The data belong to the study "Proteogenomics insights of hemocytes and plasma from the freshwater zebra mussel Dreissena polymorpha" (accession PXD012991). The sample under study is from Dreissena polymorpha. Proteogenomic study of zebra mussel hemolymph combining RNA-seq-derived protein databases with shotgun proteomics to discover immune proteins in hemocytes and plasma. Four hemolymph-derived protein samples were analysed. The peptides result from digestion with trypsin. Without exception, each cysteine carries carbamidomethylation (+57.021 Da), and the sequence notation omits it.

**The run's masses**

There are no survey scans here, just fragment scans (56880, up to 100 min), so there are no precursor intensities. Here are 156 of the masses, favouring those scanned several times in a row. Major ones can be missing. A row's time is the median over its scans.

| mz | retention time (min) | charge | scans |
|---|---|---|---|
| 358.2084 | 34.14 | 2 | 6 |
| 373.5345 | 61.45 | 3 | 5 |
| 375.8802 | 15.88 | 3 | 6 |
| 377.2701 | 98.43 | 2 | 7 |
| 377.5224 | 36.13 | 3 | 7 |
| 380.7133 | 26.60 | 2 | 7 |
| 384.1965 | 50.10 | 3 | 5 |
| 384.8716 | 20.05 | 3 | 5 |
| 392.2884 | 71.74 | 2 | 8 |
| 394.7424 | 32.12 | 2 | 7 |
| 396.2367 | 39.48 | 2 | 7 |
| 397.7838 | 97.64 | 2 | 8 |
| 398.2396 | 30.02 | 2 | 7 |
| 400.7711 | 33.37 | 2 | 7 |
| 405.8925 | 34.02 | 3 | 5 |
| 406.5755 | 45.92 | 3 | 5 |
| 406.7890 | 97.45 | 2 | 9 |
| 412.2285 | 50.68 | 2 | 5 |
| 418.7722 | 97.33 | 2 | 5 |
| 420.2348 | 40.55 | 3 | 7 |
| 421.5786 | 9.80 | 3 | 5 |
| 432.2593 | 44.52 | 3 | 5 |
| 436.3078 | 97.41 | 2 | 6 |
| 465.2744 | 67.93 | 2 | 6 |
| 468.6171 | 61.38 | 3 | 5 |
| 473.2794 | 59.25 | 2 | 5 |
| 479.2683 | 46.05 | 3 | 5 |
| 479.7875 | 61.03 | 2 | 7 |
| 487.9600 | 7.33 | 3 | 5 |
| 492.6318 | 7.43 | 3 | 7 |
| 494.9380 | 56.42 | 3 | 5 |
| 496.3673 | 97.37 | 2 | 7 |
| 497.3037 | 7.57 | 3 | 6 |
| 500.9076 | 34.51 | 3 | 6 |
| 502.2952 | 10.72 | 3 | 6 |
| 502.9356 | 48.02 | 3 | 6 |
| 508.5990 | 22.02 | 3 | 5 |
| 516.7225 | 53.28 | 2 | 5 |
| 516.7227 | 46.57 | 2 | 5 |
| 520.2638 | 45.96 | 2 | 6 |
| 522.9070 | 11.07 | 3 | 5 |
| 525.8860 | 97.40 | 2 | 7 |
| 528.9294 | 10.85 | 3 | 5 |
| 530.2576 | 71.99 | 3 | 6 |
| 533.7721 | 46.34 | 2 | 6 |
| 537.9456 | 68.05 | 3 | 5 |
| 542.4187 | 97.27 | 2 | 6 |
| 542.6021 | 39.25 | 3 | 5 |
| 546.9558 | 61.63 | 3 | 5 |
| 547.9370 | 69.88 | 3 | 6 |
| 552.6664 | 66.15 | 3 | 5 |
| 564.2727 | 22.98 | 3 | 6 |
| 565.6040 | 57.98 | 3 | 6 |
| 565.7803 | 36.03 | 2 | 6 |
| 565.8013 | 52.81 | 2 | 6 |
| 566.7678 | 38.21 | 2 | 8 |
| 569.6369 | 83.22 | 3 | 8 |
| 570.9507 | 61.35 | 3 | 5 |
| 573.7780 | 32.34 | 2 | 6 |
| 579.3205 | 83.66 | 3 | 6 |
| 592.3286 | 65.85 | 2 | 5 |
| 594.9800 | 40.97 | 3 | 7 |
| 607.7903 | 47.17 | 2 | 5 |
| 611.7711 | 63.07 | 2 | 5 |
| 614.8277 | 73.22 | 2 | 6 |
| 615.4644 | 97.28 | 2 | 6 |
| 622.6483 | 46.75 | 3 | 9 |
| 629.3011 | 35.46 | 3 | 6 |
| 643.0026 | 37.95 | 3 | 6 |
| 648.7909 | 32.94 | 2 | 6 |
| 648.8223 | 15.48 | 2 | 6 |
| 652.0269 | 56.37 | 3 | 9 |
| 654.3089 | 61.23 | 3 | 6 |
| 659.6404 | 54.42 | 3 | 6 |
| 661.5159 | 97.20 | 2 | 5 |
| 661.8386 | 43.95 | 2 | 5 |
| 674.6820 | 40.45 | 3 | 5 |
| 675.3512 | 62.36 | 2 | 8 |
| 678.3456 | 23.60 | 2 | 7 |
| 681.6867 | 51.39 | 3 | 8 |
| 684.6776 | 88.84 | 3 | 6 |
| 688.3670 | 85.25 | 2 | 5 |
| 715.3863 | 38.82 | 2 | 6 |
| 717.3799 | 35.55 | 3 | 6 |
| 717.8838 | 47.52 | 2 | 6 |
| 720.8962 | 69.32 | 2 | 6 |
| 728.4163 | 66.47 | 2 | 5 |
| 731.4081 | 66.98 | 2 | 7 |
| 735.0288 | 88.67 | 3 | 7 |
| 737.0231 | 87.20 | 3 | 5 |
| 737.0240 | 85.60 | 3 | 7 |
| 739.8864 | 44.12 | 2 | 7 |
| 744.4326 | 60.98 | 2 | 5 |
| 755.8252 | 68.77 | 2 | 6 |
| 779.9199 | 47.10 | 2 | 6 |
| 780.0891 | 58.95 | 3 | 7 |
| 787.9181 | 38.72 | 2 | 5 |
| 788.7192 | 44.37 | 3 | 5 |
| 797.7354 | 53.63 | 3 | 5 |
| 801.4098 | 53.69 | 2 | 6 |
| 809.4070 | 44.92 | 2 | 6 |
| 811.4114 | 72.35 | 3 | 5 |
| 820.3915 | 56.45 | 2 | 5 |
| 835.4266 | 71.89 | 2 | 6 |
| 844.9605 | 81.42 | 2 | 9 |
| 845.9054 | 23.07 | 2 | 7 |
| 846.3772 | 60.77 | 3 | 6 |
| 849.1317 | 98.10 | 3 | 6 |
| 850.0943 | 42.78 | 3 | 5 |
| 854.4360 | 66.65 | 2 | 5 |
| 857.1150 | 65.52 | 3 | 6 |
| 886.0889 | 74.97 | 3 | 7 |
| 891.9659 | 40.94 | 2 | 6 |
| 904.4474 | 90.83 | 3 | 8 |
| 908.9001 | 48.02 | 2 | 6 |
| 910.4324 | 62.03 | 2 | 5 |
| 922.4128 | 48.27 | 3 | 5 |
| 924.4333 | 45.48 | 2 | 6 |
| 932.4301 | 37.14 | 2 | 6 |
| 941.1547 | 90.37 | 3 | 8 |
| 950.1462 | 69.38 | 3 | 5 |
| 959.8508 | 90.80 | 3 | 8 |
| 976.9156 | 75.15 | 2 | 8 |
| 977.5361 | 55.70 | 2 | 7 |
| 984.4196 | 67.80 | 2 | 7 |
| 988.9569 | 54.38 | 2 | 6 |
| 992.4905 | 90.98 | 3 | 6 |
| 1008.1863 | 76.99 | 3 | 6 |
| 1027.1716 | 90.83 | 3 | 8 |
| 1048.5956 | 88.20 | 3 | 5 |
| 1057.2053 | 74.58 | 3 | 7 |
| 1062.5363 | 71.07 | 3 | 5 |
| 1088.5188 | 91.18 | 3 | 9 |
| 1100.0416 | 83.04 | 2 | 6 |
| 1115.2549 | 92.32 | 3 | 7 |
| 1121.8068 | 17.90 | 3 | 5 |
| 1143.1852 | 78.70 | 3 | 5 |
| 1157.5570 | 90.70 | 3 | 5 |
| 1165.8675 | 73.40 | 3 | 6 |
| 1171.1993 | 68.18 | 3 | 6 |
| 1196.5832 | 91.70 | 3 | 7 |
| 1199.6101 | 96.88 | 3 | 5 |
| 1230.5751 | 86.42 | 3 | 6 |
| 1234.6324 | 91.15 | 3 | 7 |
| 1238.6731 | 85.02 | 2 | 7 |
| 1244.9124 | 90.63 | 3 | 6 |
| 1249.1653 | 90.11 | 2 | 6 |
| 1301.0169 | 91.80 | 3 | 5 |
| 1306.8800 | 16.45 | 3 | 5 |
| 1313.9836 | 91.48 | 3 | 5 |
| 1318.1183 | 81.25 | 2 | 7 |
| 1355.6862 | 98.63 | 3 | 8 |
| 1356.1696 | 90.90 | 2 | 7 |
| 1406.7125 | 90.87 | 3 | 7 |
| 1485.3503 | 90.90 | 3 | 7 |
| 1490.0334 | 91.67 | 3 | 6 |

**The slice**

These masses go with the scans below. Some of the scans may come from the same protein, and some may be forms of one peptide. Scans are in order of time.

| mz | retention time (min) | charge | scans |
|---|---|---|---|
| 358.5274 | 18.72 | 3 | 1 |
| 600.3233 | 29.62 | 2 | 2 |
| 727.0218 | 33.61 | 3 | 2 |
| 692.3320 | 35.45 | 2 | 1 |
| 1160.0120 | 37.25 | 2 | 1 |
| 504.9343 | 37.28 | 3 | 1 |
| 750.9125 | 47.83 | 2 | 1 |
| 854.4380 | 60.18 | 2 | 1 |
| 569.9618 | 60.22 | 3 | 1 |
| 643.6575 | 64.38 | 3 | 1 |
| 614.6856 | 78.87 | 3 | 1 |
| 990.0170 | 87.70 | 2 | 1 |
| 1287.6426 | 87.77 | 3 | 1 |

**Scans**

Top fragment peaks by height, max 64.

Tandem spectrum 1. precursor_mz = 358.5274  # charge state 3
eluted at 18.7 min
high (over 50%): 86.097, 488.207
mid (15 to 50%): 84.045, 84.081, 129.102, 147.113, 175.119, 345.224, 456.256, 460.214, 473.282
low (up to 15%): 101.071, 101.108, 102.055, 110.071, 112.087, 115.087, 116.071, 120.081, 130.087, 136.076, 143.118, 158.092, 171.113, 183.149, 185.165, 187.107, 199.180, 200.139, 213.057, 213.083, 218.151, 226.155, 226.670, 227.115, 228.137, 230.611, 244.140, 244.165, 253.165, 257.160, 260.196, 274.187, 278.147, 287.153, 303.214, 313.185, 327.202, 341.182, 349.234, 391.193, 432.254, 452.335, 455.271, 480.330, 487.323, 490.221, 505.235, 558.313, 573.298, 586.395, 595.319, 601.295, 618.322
Interpretation: SRDEIQAVR
Match confidence: high
Source protein: pyruvate dehydrogenase (acetyl-transferring) (DPMN_043277, A0A9D4HXP1)
Fragment assignments: y1 (175.119), y2 (274.187), y3 (345.224), y4 (473.282), b2 (244.140), b4 (488.207), b5 (601.295), y1-NH3 (158.092), y2-NH3 (257.160), y4-H2O (455.271), y4-NH3 (456.256), b2-NH3 (227.115), a4 (460.214), a5 (573.298), internal-AV-CO (143.118), internal-AV (171.113), internal-IQA (313.185), immonium E-H2O (84.045), immonium L/I (86.097), immonium Q (101.071), immonium E (102.055), immonium R-NH3 (112.087)

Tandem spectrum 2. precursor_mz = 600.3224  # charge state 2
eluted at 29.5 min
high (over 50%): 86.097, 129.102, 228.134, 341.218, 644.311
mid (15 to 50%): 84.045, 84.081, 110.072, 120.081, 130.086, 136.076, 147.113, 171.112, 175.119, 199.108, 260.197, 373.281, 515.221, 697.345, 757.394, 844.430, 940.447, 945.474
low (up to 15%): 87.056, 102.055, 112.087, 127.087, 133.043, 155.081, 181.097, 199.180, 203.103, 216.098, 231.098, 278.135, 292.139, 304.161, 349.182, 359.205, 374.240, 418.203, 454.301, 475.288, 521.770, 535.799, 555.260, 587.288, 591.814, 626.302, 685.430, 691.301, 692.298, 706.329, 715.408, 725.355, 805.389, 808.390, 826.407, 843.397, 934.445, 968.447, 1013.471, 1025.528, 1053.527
Interpretation: ENRDPITNLK
Match confidence: high
Source protein: pyruvate dehydrogenase (acetyl-transferring) (DPMN_043277, A0A9D4HXP1)
Fragment assignments: y1 (147.113), y2 (260.197), y3 (374.240), y4 (475.288), y6 (685.430), y9²⁺ (535.799), b4 (515.221), b6 (725.355), b7 (826.407), b8 (940.447), b9 (1053.527), y1-H2O (129.102), y1-NH3 (130.086), b7-H2O (808.390), a1 (102.055), a2 (216.098), p-NH3²⁺ (591.814), immonium E-H2O (84.045), immonium K-NH3 (84.081), immonium L/I (86.097), immonium N (87.056), immonium R-NH3 (112.087)

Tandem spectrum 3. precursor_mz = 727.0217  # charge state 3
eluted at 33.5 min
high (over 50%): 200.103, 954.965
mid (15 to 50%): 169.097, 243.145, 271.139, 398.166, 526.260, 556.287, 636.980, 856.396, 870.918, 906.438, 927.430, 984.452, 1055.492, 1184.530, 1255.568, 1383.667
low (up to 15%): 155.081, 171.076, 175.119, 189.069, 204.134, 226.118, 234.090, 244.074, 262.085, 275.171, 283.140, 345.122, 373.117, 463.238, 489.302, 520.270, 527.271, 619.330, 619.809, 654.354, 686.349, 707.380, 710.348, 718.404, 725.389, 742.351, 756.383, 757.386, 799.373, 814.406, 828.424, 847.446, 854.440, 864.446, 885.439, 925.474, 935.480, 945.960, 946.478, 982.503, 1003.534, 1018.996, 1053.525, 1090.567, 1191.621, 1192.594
Interpretation: AAGAPAGGDKKAEAGAGGGEFSFR
Match confidence: high
Source protein: Plectin/eS10 N-terminal domain-containing protein (DPMN_001113, A0A9D4MJB4)
Fragment assignments: y1 (175.119), y4 (556.287), y6 (742.351), y7 (799.373), y8 (856.396), y9 (927.430), y10 (984.452), y11 (1055.492), y12 (1184.530), y13 (1255.568), y14 (1383.667), y15²⁺ (756.383), y18²⁺ (870.918), y19²⁺ (906.438), y20²⁺ (954.965), y22²⁺ (1018.996), b3 (200.103), b4 (271.139), y20-H2O²⁺ (945.960), b18-H2O²⁺ (710.348), a4 (243.145), internal-AP (169.097), internal-GAP (226.118), internal-PAGG (283.140), internal-PAGGD (398.166), internal-PAGGDK (526.260)
Another precursor seems to contribute: CTEQAM[Oxidation]EVTLAGK, charge 2, m/z 727.34; its peaks: y2 (204.134), b2 (262.085), y3 (275.171), y5 (489.302), y8 (864.446), y9 (935.480), y11 (1192.594)

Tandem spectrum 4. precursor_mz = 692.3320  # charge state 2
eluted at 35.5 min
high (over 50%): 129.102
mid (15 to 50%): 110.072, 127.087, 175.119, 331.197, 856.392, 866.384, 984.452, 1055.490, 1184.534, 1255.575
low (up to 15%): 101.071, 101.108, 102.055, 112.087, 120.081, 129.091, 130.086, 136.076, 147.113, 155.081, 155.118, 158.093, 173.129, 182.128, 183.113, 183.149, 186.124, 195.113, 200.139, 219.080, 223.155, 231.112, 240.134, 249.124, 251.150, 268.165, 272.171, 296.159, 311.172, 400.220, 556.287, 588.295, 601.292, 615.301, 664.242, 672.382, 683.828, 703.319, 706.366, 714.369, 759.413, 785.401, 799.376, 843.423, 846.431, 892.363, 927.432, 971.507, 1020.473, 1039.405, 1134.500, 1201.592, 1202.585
Relative to scan 3, the neutral mass is about 795.39 Da lighter. Shared peaks include scan 3's y4, y7, y8, y9, y10, y11, y12 and y13.
Interpretation: KAEAGAGGGEFSFR
Match confidence: fairly high
Source protein: Plectin/eS10 N-terminal domain-containing protein (DPMN_001113, A0A9D4MJB4)
Fragment assignments: y1 (175.119), y4 (556.287), y7 (799.376), y8 (856.392), y9 (927.432), y10 (984.452), y11 (1055.490), y12 (1184.534), y13 (1255.575), b2 (200.139), b4 (400.220), y1-NH3 (158.093), b2-H2O (182.128), b2-NH3 (183.113), b3-H2O (311.172), a1 (101.108), p-NH3²⁺ (683.828), immonium E (102.055), immonium R-NH3 (112.087), immonium F (120.081)

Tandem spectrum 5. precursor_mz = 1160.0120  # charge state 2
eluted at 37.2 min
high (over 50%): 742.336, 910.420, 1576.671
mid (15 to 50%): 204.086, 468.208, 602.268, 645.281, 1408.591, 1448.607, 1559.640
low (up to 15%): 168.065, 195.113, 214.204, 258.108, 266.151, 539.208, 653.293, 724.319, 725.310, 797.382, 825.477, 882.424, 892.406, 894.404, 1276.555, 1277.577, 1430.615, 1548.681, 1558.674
Interpretation: EQMGRPPNPPGDGDQPPASDGQA selected as M+1
Match confidence: fairly high
Source protein: SGTA homodimerisation domain-containing protein (DPMN_081210, A0A9D3Y5L1)
Fragment assignments: y7 (645.281), y8 (742.336), y15 (1408.591), b2 (258.108), b5 (602.268), b8 (910.420), b12 (1276.555), b14 (1448.607), b15 (1576.671), y8-H2O (724.319), y8-NH3 (725.310), b8-H2O (892.406), b14-H2O (1430.615), b15-H2O (1558.674), b15-NH3 (1559.640), a8 (882.424), a15 (1548.681), internal-PP (195.113), internal-PPA (266.151), internal-PPASD (468.208), internal-PPGDGD (539.208)

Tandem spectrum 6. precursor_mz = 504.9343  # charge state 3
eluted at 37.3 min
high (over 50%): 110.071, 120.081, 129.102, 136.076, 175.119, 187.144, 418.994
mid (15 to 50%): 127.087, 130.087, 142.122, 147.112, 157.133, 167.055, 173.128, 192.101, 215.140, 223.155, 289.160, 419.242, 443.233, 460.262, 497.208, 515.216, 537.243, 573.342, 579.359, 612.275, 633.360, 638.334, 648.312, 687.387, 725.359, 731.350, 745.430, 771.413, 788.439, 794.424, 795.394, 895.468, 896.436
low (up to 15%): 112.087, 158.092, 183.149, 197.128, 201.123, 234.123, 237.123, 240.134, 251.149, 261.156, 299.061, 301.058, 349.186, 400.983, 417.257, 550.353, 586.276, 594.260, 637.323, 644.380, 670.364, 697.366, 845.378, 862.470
Against scan 2, the neutral mass is about 313.15 Da heavier. Recurring here: scan 2's b4 and b6. Shifted by that mass: that scan's y1 to 460.262 (y3 here), y2 to 573.342 (y4 here), y3 to 687.387 (y5 here), y4 to 788.439 (y6 here).
Interpretation: ENRDPITNLK[Carbamyl]NR
Match confidence: fairly high
Source protein: pyruvate dehydrogenase (acetyl-transferring) (DPMN_043277, A0A9D4HXP1)
Fragment assignments: y1 (175.119), y2 (289.160), y3 (460.262), y4 (573.342), y5 (687.387), y6 (788.439), b4 (515.216), b5 (612.275), b6 (725.359), y1-NH3 (158.092), y3-NH3 (443.233), y5-NH3 (670.364), y6-NH3 (771.413), b4-H2O (497.208), b5-H2O (594.260), a6 (697.366), immonium R-NH3 (112.087)

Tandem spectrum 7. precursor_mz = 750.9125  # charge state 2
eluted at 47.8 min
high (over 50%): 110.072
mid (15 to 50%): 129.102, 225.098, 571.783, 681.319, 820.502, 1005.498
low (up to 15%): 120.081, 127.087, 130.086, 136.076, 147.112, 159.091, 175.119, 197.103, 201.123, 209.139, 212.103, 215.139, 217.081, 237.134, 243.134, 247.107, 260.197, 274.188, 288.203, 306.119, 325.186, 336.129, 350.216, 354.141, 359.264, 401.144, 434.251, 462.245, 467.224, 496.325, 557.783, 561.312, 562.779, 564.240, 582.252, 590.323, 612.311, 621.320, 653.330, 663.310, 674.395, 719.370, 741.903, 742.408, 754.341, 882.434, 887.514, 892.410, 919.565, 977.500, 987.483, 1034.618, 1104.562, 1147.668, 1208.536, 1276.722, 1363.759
Interpretation: HSEIDVPNLHVIK
Match confidence: high
Source protein: Plectin/eS10 N-terminal domain-containing protein (DPMN_001113, A0A9D4MJB4)
Fragment assignments: y1 (147.112), y2 (260.197), y3 (359.264), y4 (496.325), y7 (820.502), y8 (919.565), y10 (1147.668), y11 (1276.722), y12 (1363.759), b2 (225.098), b3 (354.141), b4 (467.224), b5 (582.252), b6 (681.319), b8 (892.410), b9 (1005.498), b10²⁺ (571.783), b11²⁺ (621.320), y1-H2O (129.102), y1-NH3 (130.086), b3-H2O (336.129), b5-H2O (564.240), b6-H2O (663.310), b9-H2O (987.483), b10-H2O²⁺ (562.779), b11-H2O²⁺ (612.311), a2 (197.103), a9 (977.500), p-H2O²⁺ (741.903), internal-HV-CO (209.139), internal-PN (212.103), internal-EI-CO (215.139), internal-SE (217.081), internal-HV (237.134), internal-EI (243.134), internal-PNL (325.186), internal-LHV (350.216), internal-PNLH (462.245), internal-PNLHV (561.312), internal-PNLHVI (674.395), immonium H (110.072), p-H2O²⁺+i (742.408)

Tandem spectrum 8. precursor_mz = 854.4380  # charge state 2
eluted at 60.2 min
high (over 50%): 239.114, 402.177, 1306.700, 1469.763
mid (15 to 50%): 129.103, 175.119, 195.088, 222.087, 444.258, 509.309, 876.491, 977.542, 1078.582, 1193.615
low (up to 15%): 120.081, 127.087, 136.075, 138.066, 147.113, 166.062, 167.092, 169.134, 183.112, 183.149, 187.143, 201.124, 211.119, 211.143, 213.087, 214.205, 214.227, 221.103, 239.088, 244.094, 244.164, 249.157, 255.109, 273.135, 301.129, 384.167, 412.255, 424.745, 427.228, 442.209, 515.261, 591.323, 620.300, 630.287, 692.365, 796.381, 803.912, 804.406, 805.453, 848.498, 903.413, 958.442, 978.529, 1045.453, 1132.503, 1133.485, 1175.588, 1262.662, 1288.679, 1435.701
Interpretation: THYLDTTALTFPATR
Match confidence: high
Source protein: Adapter molecule Crk (DPMN_008509, A0A9D4MV96)
Fragment assignments: y1 (175.119), y4 (444.258), y5 (591.323), y6 (692.365), y7 (805.453), y8 (876.491), y9 (977.542), y10 (1078.582), y11 (1193.615), y12 (1306.700), y13 (1469.763), y14²⁺ (803.912), b2 (239.114), b3 (402.177), b4 (515.261), b5 (630.287), b8 (903.413), y4-NH3 (427.228), y12-H2O (1288.679), b2-H2O (221.103), b3-H2O (384.167), a2 (211.119), internal-HY-CO (273.135), internal-HY (301.129), immonium F (120.081), immonium Y (136.075)

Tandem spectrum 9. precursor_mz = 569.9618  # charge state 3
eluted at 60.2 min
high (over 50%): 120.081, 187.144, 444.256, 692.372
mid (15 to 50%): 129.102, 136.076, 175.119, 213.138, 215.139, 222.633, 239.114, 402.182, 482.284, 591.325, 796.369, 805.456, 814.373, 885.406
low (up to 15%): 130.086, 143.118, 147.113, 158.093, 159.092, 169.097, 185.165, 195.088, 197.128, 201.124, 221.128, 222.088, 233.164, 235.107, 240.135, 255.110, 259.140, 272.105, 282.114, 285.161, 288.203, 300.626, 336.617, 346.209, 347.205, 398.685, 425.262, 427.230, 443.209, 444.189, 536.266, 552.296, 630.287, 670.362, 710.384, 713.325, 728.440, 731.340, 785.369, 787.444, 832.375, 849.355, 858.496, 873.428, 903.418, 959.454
Same neutral mass as scan 8, in a different charge state and at about the same time. Shared peaks include that scan's b3, b5, b8, y1, y4, y5, y6 and y7.
Interpretation: THYLDTTALTFPATR
Match confidence: high
Source protein: Adapter molecule Crk (DPMN_008509, A0A9D4MV96)
Fragment assignments: y1 (175.119), y3 (347.205), y4 (444.256), y4²⁺ (222.633), y5 (591.325), y6 (692.372), y7 (805.456), b2 (239.114), b3 (402.182), b5 (630.287), b6 (731.340), b7 (832.375), b8 (903.418), y1-NH3 (158.093), y2-NH3 (259.140), y4-NH3 (427.230), y7-H2O (787.444), y8-H2O (858.496), b6-H2O (713.325), b7-H2O (814.373), b8-H2O (885.406), b8-H2O²⁺ (443.209), internal-PA (169.097), internal-LT-CO (187.144), internal-LT-H2O (197.128), internal-LT (215.139), immonium F (120.081), immonium Y (136.076)

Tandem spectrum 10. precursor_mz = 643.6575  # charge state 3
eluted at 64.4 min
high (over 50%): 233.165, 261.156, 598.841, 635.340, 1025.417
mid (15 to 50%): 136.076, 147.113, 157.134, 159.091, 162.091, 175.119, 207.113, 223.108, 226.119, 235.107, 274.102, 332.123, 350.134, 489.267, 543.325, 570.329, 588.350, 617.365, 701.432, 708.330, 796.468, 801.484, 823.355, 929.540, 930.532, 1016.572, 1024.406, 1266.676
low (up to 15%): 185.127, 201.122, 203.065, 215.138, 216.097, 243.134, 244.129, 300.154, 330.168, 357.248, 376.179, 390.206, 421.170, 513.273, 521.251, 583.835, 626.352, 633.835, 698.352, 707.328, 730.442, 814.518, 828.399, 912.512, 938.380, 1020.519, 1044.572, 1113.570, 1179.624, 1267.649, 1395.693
Interpretation: FSDAIESYSQALKLDNK
Match confidence: high
Source protein: SGTA homodimerisation domain-containing protein (DPMN_081210, A0A9D3Y5L1)
Fragment assignments: y1 (147.113), y2 (261.156), y3 (376.179), y4 (489.267), y5 (617.365), y6 (730.442), y7 (801.484), y8 (929.540), y9 (1016.572), y10 (1179.624), y11 (1266.676), y11²⁺ (633.835), y12 (1395.693), y12²⁺ (698.352), b2 (235.107), b3 (350.134), b4 (421.170), y2-NH3 (244.129), y8-NH3 (912.512), b3-H2O (332.123), a2 (207.113), internal-SDA (274.102), internal-DAI (300.154), internal-IES (330.168), immonium Y (136.076)

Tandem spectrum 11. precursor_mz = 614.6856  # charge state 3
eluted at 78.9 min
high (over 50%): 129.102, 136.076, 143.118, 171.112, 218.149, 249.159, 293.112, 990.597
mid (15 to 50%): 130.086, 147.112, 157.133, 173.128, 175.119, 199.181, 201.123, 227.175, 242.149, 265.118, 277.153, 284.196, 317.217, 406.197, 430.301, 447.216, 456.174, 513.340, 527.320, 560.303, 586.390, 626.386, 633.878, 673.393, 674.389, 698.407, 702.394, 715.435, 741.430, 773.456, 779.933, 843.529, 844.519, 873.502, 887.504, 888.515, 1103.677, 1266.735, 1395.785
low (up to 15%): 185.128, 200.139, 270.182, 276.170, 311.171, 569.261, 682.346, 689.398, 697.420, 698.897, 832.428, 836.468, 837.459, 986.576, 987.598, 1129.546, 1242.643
Interpretation: VAIYEYLFKEGVLVAK
Match confidence: high
Source protein: Plectin/eS10 N-terminal domain-containing protein (DPMN_001113, A0A9D4MJB4)
Fragment assignments: y1 (147.112), y2 (218.149), y3 (317.217), y4 (430.301), y6 (586.390), y7 (715.435), y8 (843.529), y9 (990.597), y10 (1103.677), y11 (1266.735), y11²⁺ (633.878), y12 (1395.785), y13²⁺ (779.933), y14²⁺ (836.468), b2 (171.112), b3 (284.196), y1-H2O (129.102), y1-NH3 (130.086), y2-H2O (200.139), y2-NH3 (201.123), y7-H2O (697.420), a2 (143.118), internal-AI-CO (157.133), internal-AI (185.128), internal-IY-CO (249.159), internal-YE-CO (265.118), internal-GVL (270.182), internal-FK (276.170), internal-IY (277.153), internal-YE (293.112), internal-IYE (406.197), internal-YEY (456.174), internal-IYEY (569.261), immonium Y (136.076)

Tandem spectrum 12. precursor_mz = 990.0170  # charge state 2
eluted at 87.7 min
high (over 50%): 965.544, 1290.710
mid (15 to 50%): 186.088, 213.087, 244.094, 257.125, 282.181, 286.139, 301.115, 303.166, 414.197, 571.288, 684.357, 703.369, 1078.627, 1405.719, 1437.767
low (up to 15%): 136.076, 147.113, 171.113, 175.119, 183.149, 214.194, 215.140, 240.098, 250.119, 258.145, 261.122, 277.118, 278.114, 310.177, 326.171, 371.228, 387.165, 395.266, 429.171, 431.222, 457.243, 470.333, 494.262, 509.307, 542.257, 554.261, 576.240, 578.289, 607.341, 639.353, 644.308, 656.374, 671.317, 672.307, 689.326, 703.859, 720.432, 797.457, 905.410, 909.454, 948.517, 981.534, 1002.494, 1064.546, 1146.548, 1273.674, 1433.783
Interpretation: IGDQQFPDIPALLNFYK
Match confidence: high
Source protein: Adapter molecule Crk (DPMN_008509, A0A9D4MV96)
Fragment assignments: y1 (147.113), y2 (310.177), y3 (457.243), y4 (571.288), y6 (797.457), y8 (965.544), y9 (1078.627), y11 (1290.710), y12 (1437.767), b2 (171.113), b3 (286.139), b4 (414.197), b5 (542.257), b6 (689.326), y4-NH3 (554.261), y8-NH3 (948.517), y11-NH3 (1273.674), b6-H2O (671.317), a3 (258.145), internal-PD (213.087), internal-DQ (244.094), internal-QQ (257.125), internal-IPA (282.181), internal-GDQ (301.115), internal-PDI (326.171), internal-IPAL (395.266), internal-GDQQ (429.171), internal-PDIPA (494.262), internal-PALLN (509.307), internal-PDIPAL (607.341), internal-PALLNF (656.374), immonium Y (136.076)

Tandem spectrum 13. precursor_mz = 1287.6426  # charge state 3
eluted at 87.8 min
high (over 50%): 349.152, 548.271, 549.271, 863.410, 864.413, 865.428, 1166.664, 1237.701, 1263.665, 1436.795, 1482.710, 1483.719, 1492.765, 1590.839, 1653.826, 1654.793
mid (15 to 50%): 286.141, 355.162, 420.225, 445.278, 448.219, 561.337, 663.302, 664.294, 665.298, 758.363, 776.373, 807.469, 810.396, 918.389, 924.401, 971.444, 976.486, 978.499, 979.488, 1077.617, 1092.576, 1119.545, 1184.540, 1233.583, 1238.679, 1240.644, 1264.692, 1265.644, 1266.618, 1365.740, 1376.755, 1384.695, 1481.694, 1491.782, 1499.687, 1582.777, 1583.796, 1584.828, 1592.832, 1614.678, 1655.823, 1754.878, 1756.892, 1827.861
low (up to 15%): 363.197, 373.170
Interpretation: no peptide assigned

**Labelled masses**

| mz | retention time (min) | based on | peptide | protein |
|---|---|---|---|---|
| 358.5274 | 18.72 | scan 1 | SRDEIQAVR | pyruvate dehydrogenase (acetyl-transferring) (A0A9D4HXP1) |
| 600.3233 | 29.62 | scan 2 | ENRDPITNLK | pyruvate dehydrogenase (acetyl-transferring) (A0A9D4HXP1) |
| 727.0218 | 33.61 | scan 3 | AAGAPAGGDKKAEAGAGGGEFSFR | Plectin/eS10 N-terminal domain-containing protein (A0A9D4MJB4) |
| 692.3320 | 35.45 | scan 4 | KAEAGAGGGEFSFR | Plectin/eS10 N-terminal domain-containing protein (A0A9D4MJB4) |
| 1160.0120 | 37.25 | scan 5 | EQMGRPPNPPGDGDQPPASDGQA selected as M+1 | SGTA homodimerisation domain-containing protein (A0A9D3Y5L1) |
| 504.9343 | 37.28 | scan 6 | ENRDPITNLK[Carbamyl]NR | pyruvate dehydrogenase (acetyl-transferring) (A0A9D4HXP1) |
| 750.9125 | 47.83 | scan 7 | HSEIDVPNLHVIK | Plectin/eS10 N-terminal domain-containing protein (A0A9D4MJB4) |
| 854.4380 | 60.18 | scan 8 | THYLDTTALTFPATR | Adapter molecule Crk (A0A9D4MV96) |
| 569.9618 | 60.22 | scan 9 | THYLDTTALTFPATR | Adapter molecule Crk (A0A9D4MV96) |
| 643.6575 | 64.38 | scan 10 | FSDAIESYSQALKLDNK | SGTA homodimerisation domain-containing protein (A0A9D3Y5L1) |
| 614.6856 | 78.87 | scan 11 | VAIYEYLFKEGVLVAK | Plectin/eS10 N-terminal domain-containing protein (A0A9D4MJB4) |
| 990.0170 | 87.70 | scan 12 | IGDQQFPDIPALLNFYK | Adapter molecule Crk (A0A9D4MV96) |
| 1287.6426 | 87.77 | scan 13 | unassigned | - |

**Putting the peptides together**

- Scans 1, 2 and 6: 3 peptides of pyruvate dehydrogenase (acetyl-transferring) (DPMN_043277, A0A9D4HXP1). These scans cover residues 199-219 of its 287 residues.
- Scans 3, 4, 7 and 11: 4 peptides of Plectin/eS10 N-terminal domain-containing protein (DPMN_001113, A0A9D4MJB4). These scans cover residues 9-24, 32-44 and 126-149 of its 177 residues.
- Scans 5 and 10: 2 peptides of SGTA homodimerisation domain-containing protein (DPMN_081210, A0A9D3Y5L1). These scans cover residues 110-126 and 301-323 of its 323 residues.
- Scans 8, 9 and 12: 2 peptides of Adapter molecule Crk (DPMN_008509, A0A9D4MV96). These scans cover residues 75-106 of its 255 residues.